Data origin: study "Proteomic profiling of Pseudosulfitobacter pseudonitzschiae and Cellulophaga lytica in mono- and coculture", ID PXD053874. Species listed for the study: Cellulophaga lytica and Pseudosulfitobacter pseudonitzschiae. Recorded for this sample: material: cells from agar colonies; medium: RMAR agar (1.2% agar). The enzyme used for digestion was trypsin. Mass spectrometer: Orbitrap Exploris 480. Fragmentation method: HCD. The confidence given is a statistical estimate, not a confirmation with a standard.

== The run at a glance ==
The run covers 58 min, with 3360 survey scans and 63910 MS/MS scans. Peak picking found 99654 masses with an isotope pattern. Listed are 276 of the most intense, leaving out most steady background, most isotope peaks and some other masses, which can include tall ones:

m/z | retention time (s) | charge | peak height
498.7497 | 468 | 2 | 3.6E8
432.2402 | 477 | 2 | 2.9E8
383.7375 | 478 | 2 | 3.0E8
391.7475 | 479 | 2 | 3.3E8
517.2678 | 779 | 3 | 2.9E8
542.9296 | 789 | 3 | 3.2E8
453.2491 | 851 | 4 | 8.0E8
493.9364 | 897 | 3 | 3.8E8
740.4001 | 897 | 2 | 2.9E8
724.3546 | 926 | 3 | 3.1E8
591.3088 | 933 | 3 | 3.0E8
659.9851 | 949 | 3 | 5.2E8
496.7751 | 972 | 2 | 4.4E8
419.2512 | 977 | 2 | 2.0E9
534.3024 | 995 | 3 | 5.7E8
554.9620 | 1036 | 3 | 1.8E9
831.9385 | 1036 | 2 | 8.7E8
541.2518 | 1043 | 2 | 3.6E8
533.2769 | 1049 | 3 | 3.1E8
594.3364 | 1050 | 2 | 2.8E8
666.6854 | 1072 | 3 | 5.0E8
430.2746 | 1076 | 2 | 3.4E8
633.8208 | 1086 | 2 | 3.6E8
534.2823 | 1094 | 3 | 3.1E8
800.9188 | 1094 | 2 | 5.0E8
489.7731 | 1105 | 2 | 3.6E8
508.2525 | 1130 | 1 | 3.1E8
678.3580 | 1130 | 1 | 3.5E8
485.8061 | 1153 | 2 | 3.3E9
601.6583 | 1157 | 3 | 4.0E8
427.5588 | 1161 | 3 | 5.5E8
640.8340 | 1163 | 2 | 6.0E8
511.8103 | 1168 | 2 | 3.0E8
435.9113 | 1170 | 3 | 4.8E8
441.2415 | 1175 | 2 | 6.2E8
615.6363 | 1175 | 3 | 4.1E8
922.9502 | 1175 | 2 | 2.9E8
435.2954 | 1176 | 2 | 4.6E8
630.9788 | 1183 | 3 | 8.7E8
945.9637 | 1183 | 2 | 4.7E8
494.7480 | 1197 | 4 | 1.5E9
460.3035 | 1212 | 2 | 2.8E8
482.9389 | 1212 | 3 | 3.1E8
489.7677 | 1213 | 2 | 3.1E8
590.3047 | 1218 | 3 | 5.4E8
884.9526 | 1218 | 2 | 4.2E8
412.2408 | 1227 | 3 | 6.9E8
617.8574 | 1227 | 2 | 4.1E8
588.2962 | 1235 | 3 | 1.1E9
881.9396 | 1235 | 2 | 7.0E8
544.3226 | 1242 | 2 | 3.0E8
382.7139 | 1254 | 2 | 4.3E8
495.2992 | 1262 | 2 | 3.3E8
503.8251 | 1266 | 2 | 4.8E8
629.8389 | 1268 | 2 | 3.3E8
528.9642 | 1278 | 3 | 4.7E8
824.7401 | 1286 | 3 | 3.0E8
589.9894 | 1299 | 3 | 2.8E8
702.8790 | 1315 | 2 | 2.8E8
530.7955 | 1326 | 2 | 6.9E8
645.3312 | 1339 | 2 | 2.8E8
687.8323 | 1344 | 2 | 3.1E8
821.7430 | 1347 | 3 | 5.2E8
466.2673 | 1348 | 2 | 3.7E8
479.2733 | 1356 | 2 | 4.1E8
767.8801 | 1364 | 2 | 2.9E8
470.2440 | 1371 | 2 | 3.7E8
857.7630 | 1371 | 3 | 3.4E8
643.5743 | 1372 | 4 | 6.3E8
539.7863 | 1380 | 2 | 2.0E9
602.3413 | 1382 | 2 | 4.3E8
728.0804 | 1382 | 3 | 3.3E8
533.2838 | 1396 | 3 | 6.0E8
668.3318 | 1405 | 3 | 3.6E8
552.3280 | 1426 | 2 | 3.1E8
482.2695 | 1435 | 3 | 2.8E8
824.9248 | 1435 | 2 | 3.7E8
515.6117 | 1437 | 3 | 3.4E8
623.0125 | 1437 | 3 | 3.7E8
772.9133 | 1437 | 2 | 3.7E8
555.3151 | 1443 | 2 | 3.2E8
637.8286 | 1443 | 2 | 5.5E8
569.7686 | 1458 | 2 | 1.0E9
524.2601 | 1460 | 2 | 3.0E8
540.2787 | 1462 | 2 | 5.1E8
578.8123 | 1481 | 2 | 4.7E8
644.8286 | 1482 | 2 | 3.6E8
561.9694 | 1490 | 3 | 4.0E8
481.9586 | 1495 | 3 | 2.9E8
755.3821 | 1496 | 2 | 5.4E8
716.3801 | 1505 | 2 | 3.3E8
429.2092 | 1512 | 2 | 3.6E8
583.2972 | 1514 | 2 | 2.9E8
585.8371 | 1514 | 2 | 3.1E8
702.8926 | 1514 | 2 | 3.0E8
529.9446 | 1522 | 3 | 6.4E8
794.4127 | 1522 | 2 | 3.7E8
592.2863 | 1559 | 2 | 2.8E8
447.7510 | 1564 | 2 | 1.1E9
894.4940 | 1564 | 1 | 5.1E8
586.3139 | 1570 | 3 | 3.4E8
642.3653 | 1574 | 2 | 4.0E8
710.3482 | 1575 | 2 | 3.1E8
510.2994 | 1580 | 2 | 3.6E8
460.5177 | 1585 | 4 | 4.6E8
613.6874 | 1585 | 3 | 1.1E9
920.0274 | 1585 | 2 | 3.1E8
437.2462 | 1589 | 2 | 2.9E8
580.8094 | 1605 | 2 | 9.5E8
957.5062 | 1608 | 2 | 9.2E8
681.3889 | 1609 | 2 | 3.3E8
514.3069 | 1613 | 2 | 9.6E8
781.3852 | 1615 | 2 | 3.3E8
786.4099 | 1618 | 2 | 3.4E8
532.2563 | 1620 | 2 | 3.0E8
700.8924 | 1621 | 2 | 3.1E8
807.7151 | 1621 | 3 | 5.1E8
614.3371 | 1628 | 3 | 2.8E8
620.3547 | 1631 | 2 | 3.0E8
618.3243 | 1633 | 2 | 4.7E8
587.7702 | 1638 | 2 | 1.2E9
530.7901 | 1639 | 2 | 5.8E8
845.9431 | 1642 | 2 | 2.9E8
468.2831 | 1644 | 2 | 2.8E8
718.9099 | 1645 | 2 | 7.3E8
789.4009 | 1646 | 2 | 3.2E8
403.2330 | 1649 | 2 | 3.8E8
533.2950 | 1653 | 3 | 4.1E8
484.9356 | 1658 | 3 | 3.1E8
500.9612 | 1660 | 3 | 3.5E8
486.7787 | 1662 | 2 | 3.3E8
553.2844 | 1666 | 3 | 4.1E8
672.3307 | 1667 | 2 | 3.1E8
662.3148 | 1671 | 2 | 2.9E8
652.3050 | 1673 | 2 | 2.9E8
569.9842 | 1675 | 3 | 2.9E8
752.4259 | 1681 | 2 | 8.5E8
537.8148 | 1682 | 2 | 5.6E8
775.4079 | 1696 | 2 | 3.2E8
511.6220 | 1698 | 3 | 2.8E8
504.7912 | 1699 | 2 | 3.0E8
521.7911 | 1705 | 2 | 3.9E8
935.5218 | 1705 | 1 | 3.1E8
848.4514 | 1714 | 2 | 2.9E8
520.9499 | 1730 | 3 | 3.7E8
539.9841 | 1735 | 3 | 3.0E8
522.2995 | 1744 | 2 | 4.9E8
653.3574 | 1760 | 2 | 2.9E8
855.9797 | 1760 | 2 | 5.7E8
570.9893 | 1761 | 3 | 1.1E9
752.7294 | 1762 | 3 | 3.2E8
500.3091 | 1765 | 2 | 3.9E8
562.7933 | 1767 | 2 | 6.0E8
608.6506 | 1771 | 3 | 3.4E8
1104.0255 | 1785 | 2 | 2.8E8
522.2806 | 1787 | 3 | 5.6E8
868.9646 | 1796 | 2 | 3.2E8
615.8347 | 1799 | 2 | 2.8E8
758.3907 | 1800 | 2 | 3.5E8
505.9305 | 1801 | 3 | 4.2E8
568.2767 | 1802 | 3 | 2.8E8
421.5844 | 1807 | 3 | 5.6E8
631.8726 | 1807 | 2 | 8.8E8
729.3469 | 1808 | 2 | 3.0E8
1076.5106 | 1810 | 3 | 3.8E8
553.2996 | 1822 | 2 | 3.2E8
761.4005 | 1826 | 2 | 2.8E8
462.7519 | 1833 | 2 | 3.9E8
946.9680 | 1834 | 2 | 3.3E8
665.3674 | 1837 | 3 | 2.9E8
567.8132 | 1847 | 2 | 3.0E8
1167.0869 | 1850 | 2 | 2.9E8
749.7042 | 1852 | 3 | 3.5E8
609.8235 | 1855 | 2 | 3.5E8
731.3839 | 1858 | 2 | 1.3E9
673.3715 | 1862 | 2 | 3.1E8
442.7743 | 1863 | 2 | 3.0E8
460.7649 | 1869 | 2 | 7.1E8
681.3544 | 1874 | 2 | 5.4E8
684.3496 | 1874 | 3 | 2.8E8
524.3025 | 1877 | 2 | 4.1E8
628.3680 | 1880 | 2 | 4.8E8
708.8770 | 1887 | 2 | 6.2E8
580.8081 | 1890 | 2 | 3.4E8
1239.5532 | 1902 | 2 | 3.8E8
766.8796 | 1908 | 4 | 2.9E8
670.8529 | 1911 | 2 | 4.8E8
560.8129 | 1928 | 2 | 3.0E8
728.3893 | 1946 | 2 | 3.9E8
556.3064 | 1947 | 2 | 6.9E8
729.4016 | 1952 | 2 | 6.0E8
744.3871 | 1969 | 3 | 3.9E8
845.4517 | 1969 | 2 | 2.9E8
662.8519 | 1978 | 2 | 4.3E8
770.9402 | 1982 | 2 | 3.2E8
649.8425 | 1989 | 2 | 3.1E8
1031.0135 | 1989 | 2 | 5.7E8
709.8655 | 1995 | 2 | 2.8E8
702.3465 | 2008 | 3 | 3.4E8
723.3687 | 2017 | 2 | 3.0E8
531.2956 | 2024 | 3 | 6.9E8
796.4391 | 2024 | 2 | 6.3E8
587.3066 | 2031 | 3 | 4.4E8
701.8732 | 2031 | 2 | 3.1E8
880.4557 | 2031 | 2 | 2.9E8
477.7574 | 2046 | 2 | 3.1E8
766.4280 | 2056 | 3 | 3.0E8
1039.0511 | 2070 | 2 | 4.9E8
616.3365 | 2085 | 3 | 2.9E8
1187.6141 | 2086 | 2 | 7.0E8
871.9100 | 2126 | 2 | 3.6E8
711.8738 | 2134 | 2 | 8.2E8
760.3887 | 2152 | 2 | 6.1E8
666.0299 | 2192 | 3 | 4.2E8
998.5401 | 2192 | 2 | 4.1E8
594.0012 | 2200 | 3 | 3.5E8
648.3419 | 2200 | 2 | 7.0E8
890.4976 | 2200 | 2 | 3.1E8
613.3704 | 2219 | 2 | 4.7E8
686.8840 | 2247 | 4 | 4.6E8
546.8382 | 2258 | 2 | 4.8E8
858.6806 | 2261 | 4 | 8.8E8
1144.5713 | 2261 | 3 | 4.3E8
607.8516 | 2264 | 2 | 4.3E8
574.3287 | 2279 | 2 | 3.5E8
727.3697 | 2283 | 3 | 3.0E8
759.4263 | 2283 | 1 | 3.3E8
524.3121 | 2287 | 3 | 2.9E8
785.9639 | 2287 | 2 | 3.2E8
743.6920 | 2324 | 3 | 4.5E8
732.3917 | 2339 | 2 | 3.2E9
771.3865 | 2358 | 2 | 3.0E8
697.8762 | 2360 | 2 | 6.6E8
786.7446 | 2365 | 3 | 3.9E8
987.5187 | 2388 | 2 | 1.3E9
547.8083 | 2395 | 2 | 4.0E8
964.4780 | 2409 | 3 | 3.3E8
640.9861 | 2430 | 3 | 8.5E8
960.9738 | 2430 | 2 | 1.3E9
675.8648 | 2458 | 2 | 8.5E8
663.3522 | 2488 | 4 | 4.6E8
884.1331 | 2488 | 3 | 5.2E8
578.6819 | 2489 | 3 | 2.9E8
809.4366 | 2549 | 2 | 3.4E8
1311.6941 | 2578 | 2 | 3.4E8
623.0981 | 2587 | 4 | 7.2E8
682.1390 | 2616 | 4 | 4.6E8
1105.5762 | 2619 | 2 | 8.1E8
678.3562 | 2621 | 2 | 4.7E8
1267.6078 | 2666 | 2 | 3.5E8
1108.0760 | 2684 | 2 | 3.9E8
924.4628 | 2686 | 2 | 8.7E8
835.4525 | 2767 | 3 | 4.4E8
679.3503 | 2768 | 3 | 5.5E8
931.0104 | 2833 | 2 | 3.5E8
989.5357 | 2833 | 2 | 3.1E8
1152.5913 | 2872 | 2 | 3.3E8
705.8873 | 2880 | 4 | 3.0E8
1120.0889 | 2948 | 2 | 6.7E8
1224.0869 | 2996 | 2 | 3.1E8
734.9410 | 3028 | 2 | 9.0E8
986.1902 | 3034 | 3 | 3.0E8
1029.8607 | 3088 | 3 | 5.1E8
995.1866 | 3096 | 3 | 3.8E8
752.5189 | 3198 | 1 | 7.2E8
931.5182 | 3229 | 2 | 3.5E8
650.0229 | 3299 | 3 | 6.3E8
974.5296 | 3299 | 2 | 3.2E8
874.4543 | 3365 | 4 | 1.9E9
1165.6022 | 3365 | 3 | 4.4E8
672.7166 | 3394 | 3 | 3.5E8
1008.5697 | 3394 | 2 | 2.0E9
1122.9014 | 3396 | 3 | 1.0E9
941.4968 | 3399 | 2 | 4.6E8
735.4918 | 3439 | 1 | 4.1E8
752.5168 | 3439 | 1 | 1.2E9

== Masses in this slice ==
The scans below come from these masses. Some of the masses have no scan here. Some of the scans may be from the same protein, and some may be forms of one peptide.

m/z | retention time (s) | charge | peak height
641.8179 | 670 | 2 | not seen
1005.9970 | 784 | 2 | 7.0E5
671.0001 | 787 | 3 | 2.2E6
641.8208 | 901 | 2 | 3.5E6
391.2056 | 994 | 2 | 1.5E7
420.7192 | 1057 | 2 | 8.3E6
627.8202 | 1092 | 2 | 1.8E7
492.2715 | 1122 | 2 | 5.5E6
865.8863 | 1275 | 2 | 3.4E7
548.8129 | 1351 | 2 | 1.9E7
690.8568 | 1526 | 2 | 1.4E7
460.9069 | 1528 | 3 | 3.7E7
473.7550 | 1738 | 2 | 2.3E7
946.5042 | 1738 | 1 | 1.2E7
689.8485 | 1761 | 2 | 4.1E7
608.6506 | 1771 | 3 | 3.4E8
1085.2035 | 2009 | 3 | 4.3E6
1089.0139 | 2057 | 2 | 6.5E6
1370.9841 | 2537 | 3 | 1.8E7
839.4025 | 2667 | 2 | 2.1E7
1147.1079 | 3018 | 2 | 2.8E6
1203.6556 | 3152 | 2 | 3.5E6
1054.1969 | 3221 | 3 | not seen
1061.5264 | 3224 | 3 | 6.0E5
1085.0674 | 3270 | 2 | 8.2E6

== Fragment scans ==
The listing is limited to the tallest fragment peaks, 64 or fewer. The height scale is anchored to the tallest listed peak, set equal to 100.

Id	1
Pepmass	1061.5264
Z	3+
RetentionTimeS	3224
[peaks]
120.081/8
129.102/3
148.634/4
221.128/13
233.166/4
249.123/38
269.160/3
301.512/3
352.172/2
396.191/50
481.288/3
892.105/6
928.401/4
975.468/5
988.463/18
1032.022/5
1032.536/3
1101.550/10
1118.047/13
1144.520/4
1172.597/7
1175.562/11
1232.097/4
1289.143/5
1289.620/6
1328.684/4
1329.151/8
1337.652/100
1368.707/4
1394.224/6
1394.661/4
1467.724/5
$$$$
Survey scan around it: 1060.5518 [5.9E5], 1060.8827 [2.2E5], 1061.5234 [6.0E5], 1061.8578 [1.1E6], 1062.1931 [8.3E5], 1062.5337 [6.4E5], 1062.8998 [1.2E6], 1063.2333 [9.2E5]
Candidate sequences: unknown

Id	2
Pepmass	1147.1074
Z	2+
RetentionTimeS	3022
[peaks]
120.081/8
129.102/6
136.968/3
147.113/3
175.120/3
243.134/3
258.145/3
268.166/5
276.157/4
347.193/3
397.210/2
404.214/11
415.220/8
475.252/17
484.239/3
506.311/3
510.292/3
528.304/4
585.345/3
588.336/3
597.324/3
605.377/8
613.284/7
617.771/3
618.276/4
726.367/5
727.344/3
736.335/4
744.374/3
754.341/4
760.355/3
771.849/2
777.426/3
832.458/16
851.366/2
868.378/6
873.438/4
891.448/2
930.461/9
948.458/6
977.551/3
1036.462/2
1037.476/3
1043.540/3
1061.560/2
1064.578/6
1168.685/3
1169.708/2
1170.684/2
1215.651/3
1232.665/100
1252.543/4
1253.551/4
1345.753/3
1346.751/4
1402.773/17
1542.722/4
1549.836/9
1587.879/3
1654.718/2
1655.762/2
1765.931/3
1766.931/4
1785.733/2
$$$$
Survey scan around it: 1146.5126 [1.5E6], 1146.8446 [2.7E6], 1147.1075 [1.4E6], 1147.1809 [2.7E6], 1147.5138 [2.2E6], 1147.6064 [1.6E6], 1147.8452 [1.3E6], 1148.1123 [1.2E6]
Candidate sequences:
- ATIELSEFGIPASSIGDVAFLR (very strong, 99%)
Peak assignments: y12 1232.665, y14 1402.773, y15 1549.836, b9-18 930.461, b4 415.220, y5 605.377, F immonium 120.081, b9 948.458, y10 1064.578, b7-18 726.367, b3-18 268.166, b8-18 873.438, y17 iso1 1766.931, b5 528.304, y13 iso1 1346.751, y13 1345.753, y7 777.426, int(SIG) 258.145, b7 744.374, b5-18 510.292, y12-17 1215.651, int(IE) 243.134, b6-18 597.324, b10-18 1043.540, y1 175.120, y9 977.551, y4 506.311, y17 1765.931, b10 1061.560, b4-18 397.210, b8 891.448

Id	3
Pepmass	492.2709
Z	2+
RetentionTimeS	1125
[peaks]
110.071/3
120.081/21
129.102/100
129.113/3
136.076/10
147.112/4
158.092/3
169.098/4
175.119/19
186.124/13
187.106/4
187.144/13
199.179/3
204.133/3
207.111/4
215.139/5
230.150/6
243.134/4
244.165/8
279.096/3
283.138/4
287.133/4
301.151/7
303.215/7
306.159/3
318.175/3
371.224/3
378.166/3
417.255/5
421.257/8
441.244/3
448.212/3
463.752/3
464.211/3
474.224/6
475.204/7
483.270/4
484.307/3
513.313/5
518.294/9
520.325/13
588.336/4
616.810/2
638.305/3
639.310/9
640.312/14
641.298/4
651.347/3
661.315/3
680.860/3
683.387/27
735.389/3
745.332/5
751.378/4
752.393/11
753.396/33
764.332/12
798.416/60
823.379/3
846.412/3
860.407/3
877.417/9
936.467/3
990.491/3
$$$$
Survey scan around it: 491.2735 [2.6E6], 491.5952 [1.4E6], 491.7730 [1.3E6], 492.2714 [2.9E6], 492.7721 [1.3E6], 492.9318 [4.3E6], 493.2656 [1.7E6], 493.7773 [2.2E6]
Candidate sequences:
- GKDYVFVR (very strong, 99%)
Peak assignments: y6 798.416, y5 683.387, F immonium 120.081, y1 175.119, y4 520.325, b2 186.124, Y immonium 136.076, y3 421.257, b3 301.151, b2-17 169.098, b3-18 283.138, b4 464.211, int(DYV) 378.166, R immonium 129.113, y1-17 158.092

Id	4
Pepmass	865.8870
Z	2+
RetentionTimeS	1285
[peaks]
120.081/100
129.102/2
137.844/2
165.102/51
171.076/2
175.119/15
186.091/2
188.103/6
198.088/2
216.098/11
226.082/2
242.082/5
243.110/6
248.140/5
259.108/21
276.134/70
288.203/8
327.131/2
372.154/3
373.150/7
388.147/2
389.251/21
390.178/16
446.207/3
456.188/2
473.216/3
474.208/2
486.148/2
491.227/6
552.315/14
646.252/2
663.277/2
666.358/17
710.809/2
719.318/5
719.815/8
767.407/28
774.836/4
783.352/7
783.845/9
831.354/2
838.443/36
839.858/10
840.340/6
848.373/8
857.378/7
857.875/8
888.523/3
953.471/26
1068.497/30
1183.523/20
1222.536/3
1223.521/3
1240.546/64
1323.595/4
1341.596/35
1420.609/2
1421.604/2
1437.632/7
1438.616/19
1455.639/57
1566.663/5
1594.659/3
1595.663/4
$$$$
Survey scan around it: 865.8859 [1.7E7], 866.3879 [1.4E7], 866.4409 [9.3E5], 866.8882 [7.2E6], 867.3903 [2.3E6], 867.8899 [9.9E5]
Candidate sequences:
- FQNTGDDDATNYTIR (very strong, 99%)
Peak assignments: F immonium 120.081, b2 276.134, y11 1240.546, y13 1455.639, y7 838.443, y12 1341.596, y9 1068.497, y6 767.407, y8 953.471, b2-17 259.108, y3 389.251, y10 1183.523, y13-17 1438.616, y5 666.358, b3 390.178, y1 175.119, y4 552.315, int(NT) 216.098, y14-17^2 783.845, p-17^2 iso1 857.875, y2 288.203, y13-17^2 719.815, b3-17 373.150, p-17^2 857.378, y14-18^2 783.352, y13-18 1437.632, int(QN) 243.110, b4 491.227, int(NT-28) 188.103, y13-18^2 719.318, a2 248.140, y14-17 1566.663, y11-17 1223.521, b4-18 473.216, y11-18 1222.536, b6-17 646.252, int(NTGD) 388.147, int(NT-18) 198.088, b6 663.277

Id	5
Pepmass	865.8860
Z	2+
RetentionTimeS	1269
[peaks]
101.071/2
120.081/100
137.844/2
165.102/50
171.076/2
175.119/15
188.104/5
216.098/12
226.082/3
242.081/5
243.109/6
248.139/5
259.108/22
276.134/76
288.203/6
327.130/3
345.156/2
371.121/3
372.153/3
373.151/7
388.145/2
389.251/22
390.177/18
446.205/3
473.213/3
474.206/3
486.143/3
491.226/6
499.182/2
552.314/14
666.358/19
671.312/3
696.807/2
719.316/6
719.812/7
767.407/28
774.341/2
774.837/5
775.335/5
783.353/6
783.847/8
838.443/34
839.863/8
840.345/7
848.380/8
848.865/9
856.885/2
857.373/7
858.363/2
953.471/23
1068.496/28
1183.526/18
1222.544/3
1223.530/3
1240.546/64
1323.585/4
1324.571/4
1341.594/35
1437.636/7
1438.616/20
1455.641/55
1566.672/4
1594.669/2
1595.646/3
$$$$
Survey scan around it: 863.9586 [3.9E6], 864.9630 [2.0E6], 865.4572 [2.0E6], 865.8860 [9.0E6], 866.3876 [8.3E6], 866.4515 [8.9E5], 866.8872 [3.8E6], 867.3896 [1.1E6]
The same precursor as scan 4 and at about the same time. Recurring here: that scan's y6, y7, y8, y9, y10, y11, y12 and y13.
Candidate sequences:
- FQNTGDDDATNYTIR (very strong, 99%)
Peak assignments: F immonium 120.081, b2 276.134, y11 1240.546, y13 1455.641, y12 1341.594, y7 838.443, y9 1068.496, y6 767.407, y8 953.471, b2-17 259.108, y3 389.251, y13-17 1438.616, y5 666.358, y10 1183.526, b3 390.177, y1 175.119, y4 552.314, int(NT) 216.098, y13-18 1437.636, y13-17^2 719.812, p-17^2 857.373, b3-17 373.151, b4 491.226, y2 288.203, int(QN) 243.109, y14-18^2 783.353, y13-18^2 719.316, int(NT-28) 188.104, a2 248.139, y12-17 1324.571, y12-18 1323.585, y14-17 1566.672, y11-17 1223.530, b4-18 473.213, y11-18 1222.544, p-18^2 856.885, int(NTGD) 388.145, Q immonium 101.071

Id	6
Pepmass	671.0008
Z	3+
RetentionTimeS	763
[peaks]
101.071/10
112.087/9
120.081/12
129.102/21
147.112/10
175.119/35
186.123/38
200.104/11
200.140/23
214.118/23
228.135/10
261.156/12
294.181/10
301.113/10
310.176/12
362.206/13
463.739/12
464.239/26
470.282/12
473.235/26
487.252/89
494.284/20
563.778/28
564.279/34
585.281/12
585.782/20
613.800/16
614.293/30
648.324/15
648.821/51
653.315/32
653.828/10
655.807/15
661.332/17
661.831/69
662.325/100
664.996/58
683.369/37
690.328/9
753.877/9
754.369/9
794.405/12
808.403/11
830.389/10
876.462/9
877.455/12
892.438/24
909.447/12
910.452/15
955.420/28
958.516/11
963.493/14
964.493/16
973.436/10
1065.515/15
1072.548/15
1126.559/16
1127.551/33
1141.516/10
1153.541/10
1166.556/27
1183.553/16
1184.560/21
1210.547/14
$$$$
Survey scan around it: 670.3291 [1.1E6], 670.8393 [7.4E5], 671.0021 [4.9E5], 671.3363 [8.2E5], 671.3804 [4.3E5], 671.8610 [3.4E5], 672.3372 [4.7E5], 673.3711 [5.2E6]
Candidate sequences:
- QVGSSNRDAGIDQPVPENK (strong, 90%)
Peak assignments: y4 487.252, p-18^3 664.996, y6 683.369, b10-17 955.420, y17^2 892.438, a2 200.140, y1-18 129.102, b12-17 iso1 1184.560, b12-17 1183.553, b13-18^2 655.807, y2 261.156, y8^2 463.739, y7-17 794.405, y8-17 909.447, y1 147.112, a1 101.071, b2 228.135, int(PVP) 294.181, R-17 immonium 112.087, b15-17^2 754.369, b15-18^2 753.877

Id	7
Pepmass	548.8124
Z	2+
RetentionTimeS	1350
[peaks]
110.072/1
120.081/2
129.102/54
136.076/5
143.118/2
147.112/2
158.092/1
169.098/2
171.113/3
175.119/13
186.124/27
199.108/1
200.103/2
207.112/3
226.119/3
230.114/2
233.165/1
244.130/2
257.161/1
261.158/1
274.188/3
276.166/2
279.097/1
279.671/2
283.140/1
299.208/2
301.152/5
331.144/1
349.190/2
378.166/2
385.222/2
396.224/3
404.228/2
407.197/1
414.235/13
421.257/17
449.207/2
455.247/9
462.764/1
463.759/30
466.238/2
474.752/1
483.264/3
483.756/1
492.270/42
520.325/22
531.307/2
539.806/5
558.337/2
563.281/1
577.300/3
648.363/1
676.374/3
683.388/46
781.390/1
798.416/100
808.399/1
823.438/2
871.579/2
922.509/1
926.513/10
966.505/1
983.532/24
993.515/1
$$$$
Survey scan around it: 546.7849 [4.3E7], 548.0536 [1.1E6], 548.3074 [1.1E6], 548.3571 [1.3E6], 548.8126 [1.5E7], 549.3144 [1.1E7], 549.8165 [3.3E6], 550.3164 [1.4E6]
Compared with scan 3, the neutral mass is about 113.08 Da heavier. Recurring here: scan 3's y1, y3, y4, y5 and y6. Moved by the same mass: that scan's b2 to 299.208 (b3 here), b3 to 414.235 (b4 here), b4 to 577.300 (b5 here).
Candidate sequences:
- LGKDYVFVR (very strong, 99%)
Peak assignments: y6 798.416, y5 683.388, y8^2 492.270, y7^2 463.759, int(GK) 186.124, y8 983.532, y4 520.325, y3 421.257, y1 175.119, b4 414.235, y7 926.513, y7-17^2 455.247, p-18^2 539.806, Y immonium 136.076, int(GKD) 301.152, y2 274.188, b4-18 396.224, b2 171.113, b5 577.300, b6 676.374, y8-18^2 483.264, a2 143.118, y3-17 404.228, b3 299.208, F immonium 120.081, int(DYV) 378.166, int(KD) 244.130, b7 823.438, y8-17^2 483.756, y6-17 781.390, y8-17 966.505, y2-17 257.161, int(DY) 279.097, b4-17^2 199.108, y1-17 158.092, b8 922.509

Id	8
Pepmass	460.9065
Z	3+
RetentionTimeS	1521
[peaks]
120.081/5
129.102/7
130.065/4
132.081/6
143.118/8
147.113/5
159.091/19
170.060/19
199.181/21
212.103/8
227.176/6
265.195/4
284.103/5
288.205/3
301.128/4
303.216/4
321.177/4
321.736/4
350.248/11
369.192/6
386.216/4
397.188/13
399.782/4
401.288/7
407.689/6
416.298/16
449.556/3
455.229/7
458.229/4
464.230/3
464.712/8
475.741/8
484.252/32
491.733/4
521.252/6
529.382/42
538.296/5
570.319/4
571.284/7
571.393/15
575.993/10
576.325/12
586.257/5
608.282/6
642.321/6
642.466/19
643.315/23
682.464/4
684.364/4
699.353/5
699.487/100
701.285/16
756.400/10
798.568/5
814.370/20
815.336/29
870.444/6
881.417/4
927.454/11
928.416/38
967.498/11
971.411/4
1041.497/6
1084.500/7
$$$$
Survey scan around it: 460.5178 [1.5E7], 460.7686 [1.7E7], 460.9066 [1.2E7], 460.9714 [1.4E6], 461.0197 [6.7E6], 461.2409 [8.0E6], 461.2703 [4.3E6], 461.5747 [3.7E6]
Candidate sequences:
- WGGIPNLGQHSSK (very strong, 99%)
Peak assignments: y9^2 484.252, y6 643.315, W immonium 159.091, y9 967.498, y7 756.400, y9-17^2 475.741, y1-18 129.102, p-17^3 455.229, b6-17 608.282, y8 870.444, y1 147.113, b3 301.128, y3 321.177

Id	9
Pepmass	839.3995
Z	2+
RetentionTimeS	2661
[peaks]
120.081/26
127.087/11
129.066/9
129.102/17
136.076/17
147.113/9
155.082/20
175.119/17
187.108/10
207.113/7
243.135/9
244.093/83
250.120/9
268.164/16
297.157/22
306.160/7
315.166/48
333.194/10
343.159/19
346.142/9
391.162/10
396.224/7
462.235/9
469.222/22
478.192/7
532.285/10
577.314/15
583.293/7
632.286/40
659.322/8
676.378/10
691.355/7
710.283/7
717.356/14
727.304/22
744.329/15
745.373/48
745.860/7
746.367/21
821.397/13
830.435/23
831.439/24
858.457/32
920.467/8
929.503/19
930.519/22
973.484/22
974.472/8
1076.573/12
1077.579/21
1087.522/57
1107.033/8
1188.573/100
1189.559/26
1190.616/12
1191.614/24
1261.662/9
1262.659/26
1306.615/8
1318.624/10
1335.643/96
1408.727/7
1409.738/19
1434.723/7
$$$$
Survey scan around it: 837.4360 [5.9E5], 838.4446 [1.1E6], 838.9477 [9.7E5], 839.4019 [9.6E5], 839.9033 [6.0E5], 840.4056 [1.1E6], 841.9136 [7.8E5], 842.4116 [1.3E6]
Candidate sequences: no confident match
Some peaks fit a peptide that may have been co-isolated: GPIFANFVLADEINR, charge 2, m/z 838.45; its peaks: b2 155.082, y1 175.119, b3 268.164, y6 717.356, y7 830.435, y8 929.503, y9 1076.573, y10 1190.616, y11 1261.662, y12 1408.727

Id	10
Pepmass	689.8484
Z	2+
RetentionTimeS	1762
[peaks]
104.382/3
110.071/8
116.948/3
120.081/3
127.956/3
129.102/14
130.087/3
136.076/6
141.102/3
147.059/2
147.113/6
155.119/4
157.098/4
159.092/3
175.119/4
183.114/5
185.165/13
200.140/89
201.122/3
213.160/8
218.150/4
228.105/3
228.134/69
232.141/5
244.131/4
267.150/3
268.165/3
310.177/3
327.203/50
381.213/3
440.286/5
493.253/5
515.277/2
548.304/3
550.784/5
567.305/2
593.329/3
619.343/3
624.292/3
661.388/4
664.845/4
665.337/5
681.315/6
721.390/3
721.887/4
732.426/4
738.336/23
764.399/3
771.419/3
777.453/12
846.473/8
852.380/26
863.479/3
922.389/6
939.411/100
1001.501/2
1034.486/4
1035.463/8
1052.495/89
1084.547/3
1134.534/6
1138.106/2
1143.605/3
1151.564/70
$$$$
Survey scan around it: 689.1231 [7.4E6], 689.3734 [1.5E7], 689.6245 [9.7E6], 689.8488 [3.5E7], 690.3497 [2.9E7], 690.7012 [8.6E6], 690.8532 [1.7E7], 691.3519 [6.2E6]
Candidate sequences:
- NIVISNGGMNFGR (very strong, 99%)
Peak assignments: y9 939.411, y10 1052.495, a2 200.140, y11 1151.564, b2 228.134, b3 327.203, y8 852.380, y7 738.336, int(IV-28) 185.165, int(IV) 213.160, y10-17 1035.463, y9-17 922.389, y11-17 1134.534, y6 681.315, y4 493.253, y2 232.141, int(IS-18) 183.114, b4 440.286, y10-18 1034.486, y1 175.119, y5 624.292, F immonium 120.081, b3-17 310.177, int(IS) 201.122

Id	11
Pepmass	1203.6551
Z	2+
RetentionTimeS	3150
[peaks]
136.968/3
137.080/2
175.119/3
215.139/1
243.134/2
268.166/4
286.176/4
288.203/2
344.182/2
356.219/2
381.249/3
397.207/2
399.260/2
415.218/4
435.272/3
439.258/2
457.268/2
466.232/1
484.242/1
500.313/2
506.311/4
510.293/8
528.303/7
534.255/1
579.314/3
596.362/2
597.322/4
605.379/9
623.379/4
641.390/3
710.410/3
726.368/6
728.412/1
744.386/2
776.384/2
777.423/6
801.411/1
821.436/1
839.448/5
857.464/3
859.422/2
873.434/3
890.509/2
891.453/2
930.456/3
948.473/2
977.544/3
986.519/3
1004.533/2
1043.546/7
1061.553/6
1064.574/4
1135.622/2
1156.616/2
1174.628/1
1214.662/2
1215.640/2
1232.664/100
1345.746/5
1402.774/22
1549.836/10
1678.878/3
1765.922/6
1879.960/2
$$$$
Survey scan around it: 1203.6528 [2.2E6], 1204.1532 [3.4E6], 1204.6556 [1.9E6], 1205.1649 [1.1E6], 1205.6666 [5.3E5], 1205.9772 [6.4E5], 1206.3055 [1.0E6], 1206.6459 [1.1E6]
Relative to scan 2, the neutral mass is about 113.10 Da heavier. Shared peaks include that scan's y7, y9, y10, y12, y13, y14, y15 and y17. Moved by the same mass: that scan's b4 to 528.303 (b5 here), b5 to 641.390 (b6 here), b7 to 857.464 (b8 here), b8 to 1004.533 (b9 here), b9 to 1061.553 (b10 here).
Candidate sequences:
- LATIELSEFGIPASSIGDVAFLR (very strong, 99%)
Peak assignments: y12 1232.664, y14 1402.774, y15 1549.836, y5 605.379, b5-18 510.293, b5 528.303, b10-18 1043.546, b10 1061.553, y17 1765.922, y7 777.423, y13 1345.746, b8-18 839.448, y10 1064.574, int(ATIE) 415.218, b3-18 268.166, b6-18 623.379, y4 506.311, b3 286.176, y9 977.544, y16 1678.878, b4-18 381.249, b7-18 710.410, b9-18 986.519, b6 641.390, y1 175.119, b8 857.464, y3 435.272, int(IE) 243.134, y12-17 1215.640, y8 890.509, y12-18 1214.662, b9 1004.533, int(TIE) 344.182, b11-18 1156.616, y11 1135.622, b4 399.260, int(TIEL) 457.268, int(IEL) 356.219, y2 288.203, int(TI) 215.139, b7 728.412, b11 1174.628

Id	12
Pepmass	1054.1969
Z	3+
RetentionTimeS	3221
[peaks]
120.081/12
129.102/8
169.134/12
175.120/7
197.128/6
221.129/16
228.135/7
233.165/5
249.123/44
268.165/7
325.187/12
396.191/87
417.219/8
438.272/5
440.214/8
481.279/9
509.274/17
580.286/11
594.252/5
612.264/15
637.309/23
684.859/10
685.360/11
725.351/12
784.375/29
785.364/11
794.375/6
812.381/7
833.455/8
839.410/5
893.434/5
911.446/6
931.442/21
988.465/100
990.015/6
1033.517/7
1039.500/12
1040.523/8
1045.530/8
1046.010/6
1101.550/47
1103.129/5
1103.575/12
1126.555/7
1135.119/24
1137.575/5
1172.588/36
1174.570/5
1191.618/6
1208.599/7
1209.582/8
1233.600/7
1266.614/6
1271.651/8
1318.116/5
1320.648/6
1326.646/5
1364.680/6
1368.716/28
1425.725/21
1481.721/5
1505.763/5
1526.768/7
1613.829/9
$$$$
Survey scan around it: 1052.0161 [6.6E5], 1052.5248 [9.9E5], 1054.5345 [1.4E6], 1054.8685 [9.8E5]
Candidate sequences:
- TFFIPNLDGDISVQSTGPVAIGFFGYNGAR (very strong, 99%)
Peak assignments: y9 988.465, b3 396.191, y10 1101.550, b2 249.123, y11 1172.588, y7 784.375, y13 1368.716, y6 637.309, y14 1425.725, y8 931.442, b4 509.274, a2 221.129, int(PNLDGD) 612.264, int(IPN) 325.187, F immonium 120.081, int(PV-28) 169.134, y5 580.286, y13^2 iso1 685.360, y13^2 684.859, a4 481.279, y16 1613.829, y4 417.219, y12 1271.651, b7 833.455, int(PNLD) 440.214, y15 1526.768, int(PVA) 268.165, b11 1233.600, int(NL) 228.135, y1 175.120, b12 1320.648, int(PV) 197.128, int(IPNL) 438.272, y26^2 1326.646

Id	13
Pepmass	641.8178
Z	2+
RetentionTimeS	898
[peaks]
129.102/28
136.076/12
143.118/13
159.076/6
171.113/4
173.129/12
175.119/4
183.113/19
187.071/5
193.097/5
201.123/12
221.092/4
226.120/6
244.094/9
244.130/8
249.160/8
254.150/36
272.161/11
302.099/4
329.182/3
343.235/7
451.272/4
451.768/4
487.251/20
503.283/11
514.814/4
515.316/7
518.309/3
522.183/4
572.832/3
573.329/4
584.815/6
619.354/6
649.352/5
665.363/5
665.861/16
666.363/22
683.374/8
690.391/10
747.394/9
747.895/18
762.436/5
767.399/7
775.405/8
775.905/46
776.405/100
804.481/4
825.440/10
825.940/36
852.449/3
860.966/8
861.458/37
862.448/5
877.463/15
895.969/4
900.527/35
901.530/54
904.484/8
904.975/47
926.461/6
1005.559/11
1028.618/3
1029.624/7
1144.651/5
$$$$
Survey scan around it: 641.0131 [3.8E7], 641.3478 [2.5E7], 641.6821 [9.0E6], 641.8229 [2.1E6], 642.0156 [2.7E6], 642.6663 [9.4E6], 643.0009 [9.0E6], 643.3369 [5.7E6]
Candidate sequences:
- DAGIDQPVPENK (strong, 90%)
Peak assignments: y1-18 129.102, y4 487.251, b3 244.094, y6 683.374, y2-17 244.130, y8 926.461, a2 159.076, b2 187.071, y6-18 665.363
Apparently also in the isolation window: LSAVGYGEDKPIATNKTR, charge 3, m/z 640.68; its peaks: y1 175.119, b2 201.123, b3 272.161, y4 518.309, y5 619.354, y6 690.391, y8 900.527, y9 1028.618

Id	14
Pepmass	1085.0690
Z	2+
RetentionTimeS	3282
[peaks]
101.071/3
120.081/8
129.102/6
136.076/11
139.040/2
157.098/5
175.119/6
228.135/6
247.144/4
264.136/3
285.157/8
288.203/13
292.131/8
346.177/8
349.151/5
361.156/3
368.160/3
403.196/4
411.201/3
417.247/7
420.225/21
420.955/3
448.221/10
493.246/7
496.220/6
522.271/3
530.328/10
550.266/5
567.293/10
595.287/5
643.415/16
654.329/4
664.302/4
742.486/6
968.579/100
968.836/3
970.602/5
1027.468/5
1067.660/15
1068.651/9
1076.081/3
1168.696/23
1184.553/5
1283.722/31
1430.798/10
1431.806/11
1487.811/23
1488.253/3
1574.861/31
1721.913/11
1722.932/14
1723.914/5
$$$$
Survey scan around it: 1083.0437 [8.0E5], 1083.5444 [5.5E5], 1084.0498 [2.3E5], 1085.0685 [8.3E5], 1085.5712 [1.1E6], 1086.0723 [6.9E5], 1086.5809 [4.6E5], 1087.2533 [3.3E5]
Candidate sequences:
- GVAGYFSGFDTVPEVILEIR (very strong, 99%)
Peak assignments: y8 968.579, y11 1283.722, y10 1168.696, y13 1487.811, a5 420.225, y5 643.415, y2 288.203, Y immonium 136.076, y15 1721.913, y12 iso1 1431.806, a6 567.293, b5 448.221, y4 530.328, y12 1430.798, b4 285.157, int(AGY) 292.131, F immonium 120.081, y3 417.247, a2 129.102, y6 742.486, y1 175.119, b3 228.135, b6 595.287, b2 157.098, int(GYF) 368.160

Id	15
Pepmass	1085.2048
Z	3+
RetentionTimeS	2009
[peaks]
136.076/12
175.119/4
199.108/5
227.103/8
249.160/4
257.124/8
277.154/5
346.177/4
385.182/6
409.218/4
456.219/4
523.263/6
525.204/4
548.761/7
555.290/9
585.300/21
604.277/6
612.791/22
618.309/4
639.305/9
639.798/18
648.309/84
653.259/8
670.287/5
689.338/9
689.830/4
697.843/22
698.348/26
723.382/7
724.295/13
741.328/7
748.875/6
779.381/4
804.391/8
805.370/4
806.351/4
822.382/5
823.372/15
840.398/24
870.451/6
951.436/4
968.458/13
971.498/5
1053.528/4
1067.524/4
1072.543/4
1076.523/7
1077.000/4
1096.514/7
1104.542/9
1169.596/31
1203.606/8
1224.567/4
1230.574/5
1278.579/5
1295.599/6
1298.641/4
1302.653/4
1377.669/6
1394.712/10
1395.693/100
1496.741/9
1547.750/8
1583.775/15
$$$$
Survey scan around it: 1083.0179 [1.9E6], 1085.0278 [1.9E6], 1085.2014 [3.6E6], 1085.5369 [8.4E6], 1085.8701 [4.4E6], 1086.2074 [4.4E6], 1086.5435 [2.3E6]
Candidate sequences:
- QGQNNQAVQQQAVYLSTPEPTTFTVNAYR (very strong, 99%)
Peak assignments: y12 1395.693, y10 1169.596, y12^2 698.348, b8 840.398, y10^2 585.300, y14 1583.775, b8-17 823.372, b7-17 724.295, b9 968.458, Y immonium 136.076, y13 1496.741, y12-18^2 689.338, int(PE) 227.103, b6-17 653.259, int(QQ) 257.124, y6 723.382, b10 1096.514, b7 741.328, y4 523.263, y13^2 748.875, y7 870.451, b12 1295.599, int(QQQ) 385.182, y8 971.498, int(TP) 199.108, b6 670.287, b8-18 822.382, int(YL) 277.154, b12-17 1278.579, y12-17^2 689.830, y1 175.119, b9-17 951.436, int(YL-28) 249.160, y9 1072.543, y3 409.218, y11 1298.641, int(QQQA) 456.219, b11 1224.567, b5-17 525.204

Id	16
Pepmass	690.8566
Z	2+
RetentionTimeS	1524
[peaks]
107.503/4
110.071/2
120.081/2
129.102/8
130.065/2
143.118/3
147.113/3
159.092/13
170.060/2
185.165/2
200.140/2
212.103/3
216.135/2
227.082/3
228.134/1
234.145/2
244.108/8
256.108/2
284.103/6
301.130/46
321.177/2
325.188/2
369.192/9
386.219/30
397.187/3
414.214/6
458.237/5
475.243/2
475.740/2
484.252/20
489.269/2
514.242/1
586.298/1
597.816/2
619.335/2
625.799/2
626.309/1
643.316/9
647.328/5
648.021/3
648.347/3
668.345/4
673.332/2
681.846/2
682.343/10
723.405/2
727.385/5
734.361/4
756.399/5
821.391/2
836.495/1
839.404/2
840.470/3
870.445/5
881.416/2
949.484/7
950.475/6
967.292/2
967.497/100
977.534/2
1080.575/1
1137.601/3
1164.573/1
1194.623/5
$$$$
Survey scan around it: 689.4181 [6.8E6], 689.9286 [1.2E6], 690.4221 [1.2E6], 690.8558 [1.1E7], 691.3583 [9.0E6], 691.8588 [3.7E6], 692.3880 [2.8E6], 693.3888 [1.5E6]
Same neutral mass as scan 8, at another charge and at about the same time. Shared peaks include that scan's b3, y1, y3, y6, y7, y8, y9 and y9^2.
Candidate sequences:
- WGGIPNLGQHSSK (very strong, 99%)
Peak assignments: y9 967.497, b3 301.130, a4 386.219, y9^2 484.252, W immonium 159.092, p-17^2 682.343, y6 643.316, b2 244.108, y1-18 129.102, y9-18 949.484, b4 414.214, y9-17 950.475, y7 756.399, y4 458.237, y12 1194.623, y8 870.445, int(PNLGQH) 647.328, y11 1137.601, int(PN) 212.103, y1 147.113, y3 321.177, y2-18 216.135, y2 234.145, H immonium 110.071, y9-17^2 475.740, y9-18^2 475.243, int(IPN) 325.188, y12^2 597.816, int(NL-28) 200.140, p-18^2 681.846, y5 586.298, int(NL) 228.134, y10 1080.575

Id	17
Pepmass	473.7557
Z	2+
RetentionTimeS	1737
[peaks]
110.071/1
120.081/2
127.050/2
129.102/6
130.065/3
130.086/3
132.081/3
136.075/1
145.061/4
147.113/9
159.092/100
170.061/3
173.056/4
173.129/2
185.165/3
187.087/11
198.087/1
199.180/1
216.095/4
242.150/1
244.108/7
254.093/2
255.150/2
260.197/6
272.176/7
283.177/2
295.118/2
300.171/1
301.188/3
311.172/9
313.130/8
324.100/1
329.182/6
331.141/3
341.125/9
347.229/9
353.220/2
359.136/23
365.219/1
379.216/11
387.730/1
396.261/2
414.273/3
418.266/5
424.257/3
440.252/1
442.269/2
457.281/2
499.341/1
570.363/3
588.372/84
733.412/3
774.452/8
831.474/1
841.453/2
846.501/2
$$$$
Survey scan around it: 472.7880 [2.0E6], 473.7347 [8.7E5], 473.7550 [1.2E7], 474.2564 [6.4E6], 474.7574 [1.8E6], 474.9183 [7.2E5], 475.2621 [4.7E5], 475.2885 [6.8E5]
Candidate sequences:
- DGWIGASIK (very strong, 99%)
Peak assignments: W immonium 159.092, y6 588.372, b3 359.136, y7-17^2 379.216, b3-18 341.125, y3 347.229, y1 147.113, y7 774.452, int(GW) 244.108, int(WI-28) 272.176, int(IGAS) 329.182, y2 260.197, y1-18 129.102, y4 418.266, b2 173.056, a2 145.061, y1-17 130.086, a3 331.141, y6-18 570.363, y5-18 457.281, y8 831.474, y7^2 387.730, int(IGA) 242.150, int(WI) 300.171

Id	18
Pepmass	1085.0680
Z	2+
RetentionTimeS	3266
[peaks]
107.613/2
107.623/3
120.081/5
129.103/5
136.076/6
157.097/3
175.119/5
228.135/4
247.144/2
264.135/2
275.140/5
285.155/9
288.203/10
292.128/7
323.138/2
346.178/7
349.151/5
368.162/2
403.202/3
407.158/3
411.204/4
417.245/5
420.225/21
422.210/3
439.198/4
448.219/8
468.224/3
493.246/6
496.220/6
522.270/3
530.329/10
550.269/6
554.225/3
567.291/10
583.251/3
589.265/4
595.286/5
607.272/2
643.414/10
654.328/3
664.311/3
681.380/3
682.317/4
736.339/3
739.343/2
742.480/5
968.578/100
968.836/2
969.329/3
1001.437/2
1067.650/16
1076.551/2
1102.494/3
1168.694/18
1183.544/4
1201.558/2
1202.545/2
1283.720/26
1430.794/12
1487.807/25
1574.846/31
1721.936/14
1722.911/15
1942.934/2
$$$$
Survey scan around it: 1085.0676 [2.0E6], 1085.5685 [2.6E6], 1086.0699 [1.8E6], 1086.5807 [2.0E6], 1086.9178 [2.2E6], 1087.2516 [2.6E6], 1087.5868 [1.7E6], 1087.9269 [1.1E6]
The same precursor as scan 14 and at about the same time. Shared peaks include that scan's y4, y5, y6, y8, y10, y11, y12 and y13.
Candidate sequences:
- GVAGYFSGFDTVPEVILEIR (very strong, 99%)
Peak assignments: y8 968.578, y14 1574.846, y11 1283.720, y13 1487.807, a5 420.225, y10 1168.694, y9 1067.650, y12 1430.794, y2 288.203, y5 643.414, a6 567.291, y4 530.329, b4 285.155, b5 448.219, int(AGY) 292.128, Y immonium 136.076, y1 175.119, y3 417.245, F immonium 120.081, y6 742.480, b6 595.286, a2 129.103, b3 228.135, b7 682.317, int(AGYF) 439.198, b12-18 1183.544, b7-18 664.311, b2 157.097, a7 654.328, b11 1102.494, int(SGFD) 407.158, int(PEVILE) 681.380, b12 1201.558, b8 739.343, p-17^2 1076.551, b10 1001.437, int(GYF) 368.162

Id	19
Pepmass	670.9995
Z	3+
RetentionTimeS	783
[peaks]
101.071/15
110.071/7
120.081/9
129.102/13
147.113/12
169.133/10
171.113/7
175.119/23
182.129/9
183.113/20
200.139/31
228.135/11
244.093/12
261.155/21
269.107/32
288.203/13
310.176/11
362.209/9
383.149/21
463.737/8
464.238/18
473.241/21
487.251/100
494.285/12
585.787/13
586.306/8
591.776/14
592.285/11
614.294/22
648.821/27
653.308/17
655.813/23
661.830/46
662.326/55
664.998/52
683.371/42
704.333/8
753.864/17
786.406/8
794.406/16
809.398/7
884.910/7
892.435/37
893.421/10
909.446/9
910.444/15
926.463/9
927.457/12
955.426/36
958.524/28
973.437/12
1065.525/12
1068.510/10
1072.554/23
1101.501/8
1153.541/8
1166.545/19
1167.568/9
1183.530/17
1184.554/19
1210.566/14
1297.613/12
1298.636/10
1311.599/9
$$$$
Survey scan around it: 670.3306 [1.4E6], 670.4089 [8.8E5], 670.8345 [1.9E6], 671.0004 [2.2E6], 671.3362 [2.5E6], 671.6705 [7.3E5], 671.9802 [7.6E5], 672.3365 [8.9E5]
Same precursor as scan 6 and at about the same time. Shared peaks include scan 6's b2, y1, y2, y4, y6, y8^2 and y17^2.
Candidate sequences:
- QVGSSNRDAGIDQPVPENK (strong, 90%)
Peak assignments: y4 487.251, p-18^3 664.998, y6 683.371, y17^2 892.435, b10-17 955.426, a2 200.139, b13-18^2 655.813, y2 261.155, b12-17 1183.530, b15-18^2 753.864, y7-17 794.406, a1 101.071, b12-18^2 591.776, y1-18 129.102, int(DQ) 244.093, y1 147.113, b2 228.135, b11-17 1068.510, y8-17 909.446, y8 926.463, b13-17 1311.599, y8^2 463.737, b14-18^2 704.333, int(GI) 171.113

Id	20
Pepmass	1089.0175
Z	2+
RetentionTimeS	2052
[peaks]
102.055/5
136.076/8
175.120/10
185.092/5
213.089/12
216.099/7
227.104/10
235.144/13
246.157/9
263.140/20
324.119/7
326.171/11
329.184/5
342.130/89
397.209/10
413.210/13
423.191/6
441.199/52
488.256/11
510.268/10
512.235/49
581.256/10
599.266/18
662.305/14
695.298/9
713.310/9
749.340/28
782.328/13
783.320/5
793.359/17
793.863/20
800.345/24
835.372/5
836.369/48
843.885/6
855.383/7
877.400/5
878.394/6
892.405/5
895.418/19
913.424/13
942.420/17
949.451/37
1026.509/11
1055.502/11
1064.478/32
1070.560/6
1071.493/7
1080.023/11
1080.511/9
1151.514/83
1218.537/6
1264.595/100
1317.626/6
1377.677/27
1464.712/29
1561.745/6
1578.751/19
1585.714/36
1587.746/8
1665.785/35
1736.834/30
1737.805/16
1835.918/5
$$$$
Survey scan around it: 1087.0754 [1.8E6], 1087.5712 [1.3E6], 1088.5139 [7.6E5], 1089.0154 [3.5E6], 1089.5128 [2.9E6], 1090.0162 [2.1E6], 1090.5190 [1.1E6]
Candidate sequences:
- DPEVASNSILSDLSSC[+71.0371]NQAR (strong, 90%)
Peak assignments: y11 1264.595, b3 342.130, y10 1151.514, b4 441.199, b5 512.235, y7 836.369, y8 949.451, y15 1665.785, y9 1064.478, y16 1736.834, y13 1464.712, y6 749.340, y12 1377.677, b8 800.345, b9-18 895.418, y14 1578.751, b6 599.266, y5 662.305, b8-18 782.328, b9 913.424, b2 213.089, y4 488.256, b10 1026.509, int(PEV) 326.171, int(PE) 227.104, y1 175.120, int(PEVA) 397.209, b6-18 581.256, p-17^2 1080.511, b7-18 695.298, y2 246.157, b7 713.310, b3-18 324.119, b4-18 423.191, y14-17 1561.745, a2 185.092, E immonium 102.055, b8-17 783.320

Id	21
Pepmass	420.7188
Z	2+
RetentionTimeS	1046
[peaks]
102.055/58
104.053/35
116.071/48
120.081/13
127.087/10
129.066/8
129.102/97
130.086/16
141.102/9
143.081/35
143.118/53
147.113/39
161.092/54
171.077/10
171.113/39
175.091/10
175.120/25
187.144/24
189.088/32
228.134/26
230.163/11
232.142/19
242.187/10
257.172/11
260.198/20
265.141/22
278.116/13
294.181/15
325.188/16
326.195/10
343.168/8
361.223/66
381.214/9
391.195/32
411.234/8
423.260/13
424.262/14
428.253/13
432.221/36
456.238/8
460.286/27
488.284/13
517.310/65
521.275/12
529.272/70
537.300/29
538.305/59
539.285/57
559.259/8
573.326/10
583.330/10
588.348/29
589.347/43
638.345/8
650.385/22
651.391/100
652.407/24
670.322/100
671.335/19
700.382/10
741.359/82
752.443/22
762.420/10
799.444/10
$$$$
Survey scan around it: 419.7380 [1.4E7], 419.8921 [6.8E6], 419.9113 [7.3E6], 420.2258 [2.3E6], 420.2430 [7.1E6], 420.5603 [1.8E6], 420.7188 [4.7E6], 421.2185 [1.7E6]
Candidate sequences:
- VAMGTSFK (very strong, 99%)
Peak assignments: y6 670.322, y1-18 129.102, y7 741.359, y5 539.285, a2 143.118, b2 171.113, y1 147.113, M immonium 104.053, y1-17 130.086, y2 294.181, F immonium 120.081, y5-18 521.275, y3 381.214
Apparently also in the isolation window: LKEGLEAGVSVR, charge 3, m/z 419.91; its peaks: y1 175.120, b2 242.187, b4 428.253, y4 460.286, y5 517.310, y6 588.348

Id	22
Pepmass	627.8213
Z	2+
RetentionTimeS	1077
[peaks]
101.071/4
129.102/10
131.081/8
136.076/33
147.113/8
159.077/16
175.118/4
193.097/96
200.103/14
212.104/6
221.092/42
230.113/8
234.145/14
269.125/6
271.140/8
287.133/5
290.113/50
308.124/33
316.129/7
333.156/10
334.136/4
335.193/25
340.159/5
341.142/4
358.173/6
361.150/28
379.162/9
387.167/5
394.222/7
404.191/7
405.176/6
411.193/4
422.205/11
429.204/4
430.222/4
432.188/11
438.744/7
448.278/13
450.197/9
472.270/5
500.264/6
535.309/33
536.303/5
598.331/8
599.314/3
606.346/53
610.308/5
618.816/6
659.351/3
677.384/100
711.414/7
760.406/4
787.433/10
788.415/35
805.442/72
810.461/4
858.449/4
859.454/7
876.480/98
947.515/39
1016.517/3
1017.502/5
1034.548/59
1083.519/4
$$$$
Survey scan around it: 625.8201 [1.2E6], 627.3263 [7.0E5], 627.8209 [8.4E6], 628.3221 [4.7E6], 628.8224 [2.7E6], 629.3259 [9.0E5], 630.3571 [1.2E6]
Candidate sequences:
- GYSAAQAASLTSK (very strong, 99%)
Peak assignments: y7 677.384, y9 876.480, a2 193.097, y8 805.442, y11 1034.548, y6 606.346, b3-18 290.113, b2 221.092, y10 947.515, y8-17 788.415, y5 535.309, Y immonium 136.076, b3 308.124, b4-18 361.150, y3 335.193, int(SA) 159.077, int(AQ) 200.103, y2 234.145, y4 448.278, b5-18 432.188, a5 422.205, y1-18 129.102, y8-18 787.433, b4 379.162, b5 450.197, int(SA-28) 131.081, y1 147.113, int(SAA) 230.113, int(AAQ) 271.140, y8-18^2 394.222, y9^2 438.744, y9-17 859.454, p-18^2 618.816, int(SAAQ) 358.173, int(SAA-18) 212.104, Q immonium 101.071, y12^2 599.314

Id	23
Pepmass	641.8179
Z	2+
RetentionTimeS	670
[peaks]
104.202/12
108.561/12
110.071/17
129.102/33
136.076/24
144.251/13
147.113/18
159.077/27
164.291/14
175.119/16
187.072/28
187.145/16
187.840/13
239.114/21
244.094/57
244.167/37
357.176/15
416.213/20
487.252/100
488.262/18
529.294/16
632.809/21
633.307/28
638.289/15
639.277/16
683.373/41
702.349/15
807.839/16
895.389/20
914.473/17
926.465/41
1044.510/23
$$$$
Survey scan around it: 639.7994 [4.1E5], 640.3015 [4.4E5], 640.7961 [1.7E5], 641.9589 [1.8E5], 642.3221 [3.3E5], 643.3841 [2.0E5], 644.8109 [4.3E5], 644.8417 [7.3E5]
The same precursor as scan 13, but 4 min earlier. Recurring here: that scan's b2, b3, y4, y6 and y8.
Candidate sequences:
- DAGIDQPVPENK (very strong, 99%)
Peak assignments: y4 487.252, b3 244.094, y8 926.465, y6 683.373, y1-18 129.102, p-17^2 633.307, b2 187.072, a2 159.077, p-18^2 632.809, y1 147.113, b4 357.176

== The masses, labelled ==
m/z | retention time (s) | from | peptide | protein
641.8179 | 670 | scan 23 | DAGIDQPVPENK | Conserved repeat domain protein (F0RDG6)
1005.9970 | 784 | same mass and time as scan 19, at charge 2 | QVGSSNRDAGIDQPVPENK | Conserved repeat domain protein (F0RDG6)
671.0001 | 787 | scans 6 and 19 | QVGSSNRDAGIDQPVPENK | Conserved repeat domain protein (F0RDG6)
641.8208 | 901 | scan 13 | DAGIDQPVPENK | Conserved repeat domain protein (F0RDG6)
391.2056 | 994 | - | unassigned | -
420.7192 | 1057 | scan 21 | VAMGTSFK | Conserved repeat domain protein (F0RDG6)
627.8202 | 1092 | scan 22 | GYSAAQAASLTSK | Conserved repeat domain protein (F0RDG6)
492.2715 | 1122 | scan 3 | GKDYVFVR | Conserved repeat domain protein (F0RDG6)
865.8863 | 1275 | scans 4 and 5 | FQNTGDDDATNYTIR | Conserved repeat domain protein (F0RDG6)
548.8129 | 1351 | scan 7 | LGKDYVFVR | Conserved repeat domain protein (F0RDG6)
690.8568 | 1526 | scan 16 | WGGIPNLGQHSSK | Conserved repeat domain protein (F0RDG6)
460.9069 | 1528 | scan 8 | WGGIPNLGQHSSK | Conserved repeat domain protein (F0RDG6)
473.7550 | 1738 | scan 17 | DGWIGASIK | Conserved repeat domain protein (F0RDG6)
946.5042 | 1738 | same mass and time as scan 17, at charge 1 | DGWIGASIK | Conserved repeat domain protein (F0RDG6)
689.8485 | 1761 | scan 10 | NIVISNGGMNFGR | Conserved repeat domain protein (F0RDG6)
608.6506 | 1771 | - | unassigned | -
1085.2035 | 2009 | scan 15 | QGQNNQAVQQQAVYLSTPEPTTFTVNAYR | Conserved repeat domain protein (F0RDG6)
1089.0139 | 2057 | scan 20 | DPEVASNSILSDLSSC[+71.0371]NQAR | Conserved repeat domain protein (F0RDG6)
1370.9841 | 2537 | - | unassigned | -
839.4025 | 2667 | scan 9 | unassigned | -
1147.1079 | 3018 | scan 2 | ATIELSEFGIPASSIGDVAFLR | Conserved repeat domain protein (F0RDG6)
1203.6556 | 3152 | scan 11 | LATIELSEFGIPASSIGDVAFLR | Conserved repeat domain protein (F0RDG6)
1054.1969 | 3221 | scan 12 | TFFIPNLDGDISVQSTGPVAIGFFGYNGAR | Conserved repeat domain protein (F0RDG6)
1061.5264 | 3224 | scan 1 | unassigned | -
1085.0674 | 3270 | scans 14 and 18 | GVAGYFSGFDTVPEVILEIR | Conserved repeat domain protein (F0RDG6)

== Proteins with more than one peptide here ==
- Scans 2, 3, 4, 5, 6, 7, 8, 10, 11, 12, 13, 14, 15, 16, 17, 18, 19, 20, 21, 22 and 23: 16 peptides of Conserved repeat domain protein (Celly_3091, F0RDG6). These scans cover residues 34-62, 124-136, 139-159, 225-233, 237-277, 430-479, 947-969, 1093-1107 and 1209-1228 of its 4283 residues.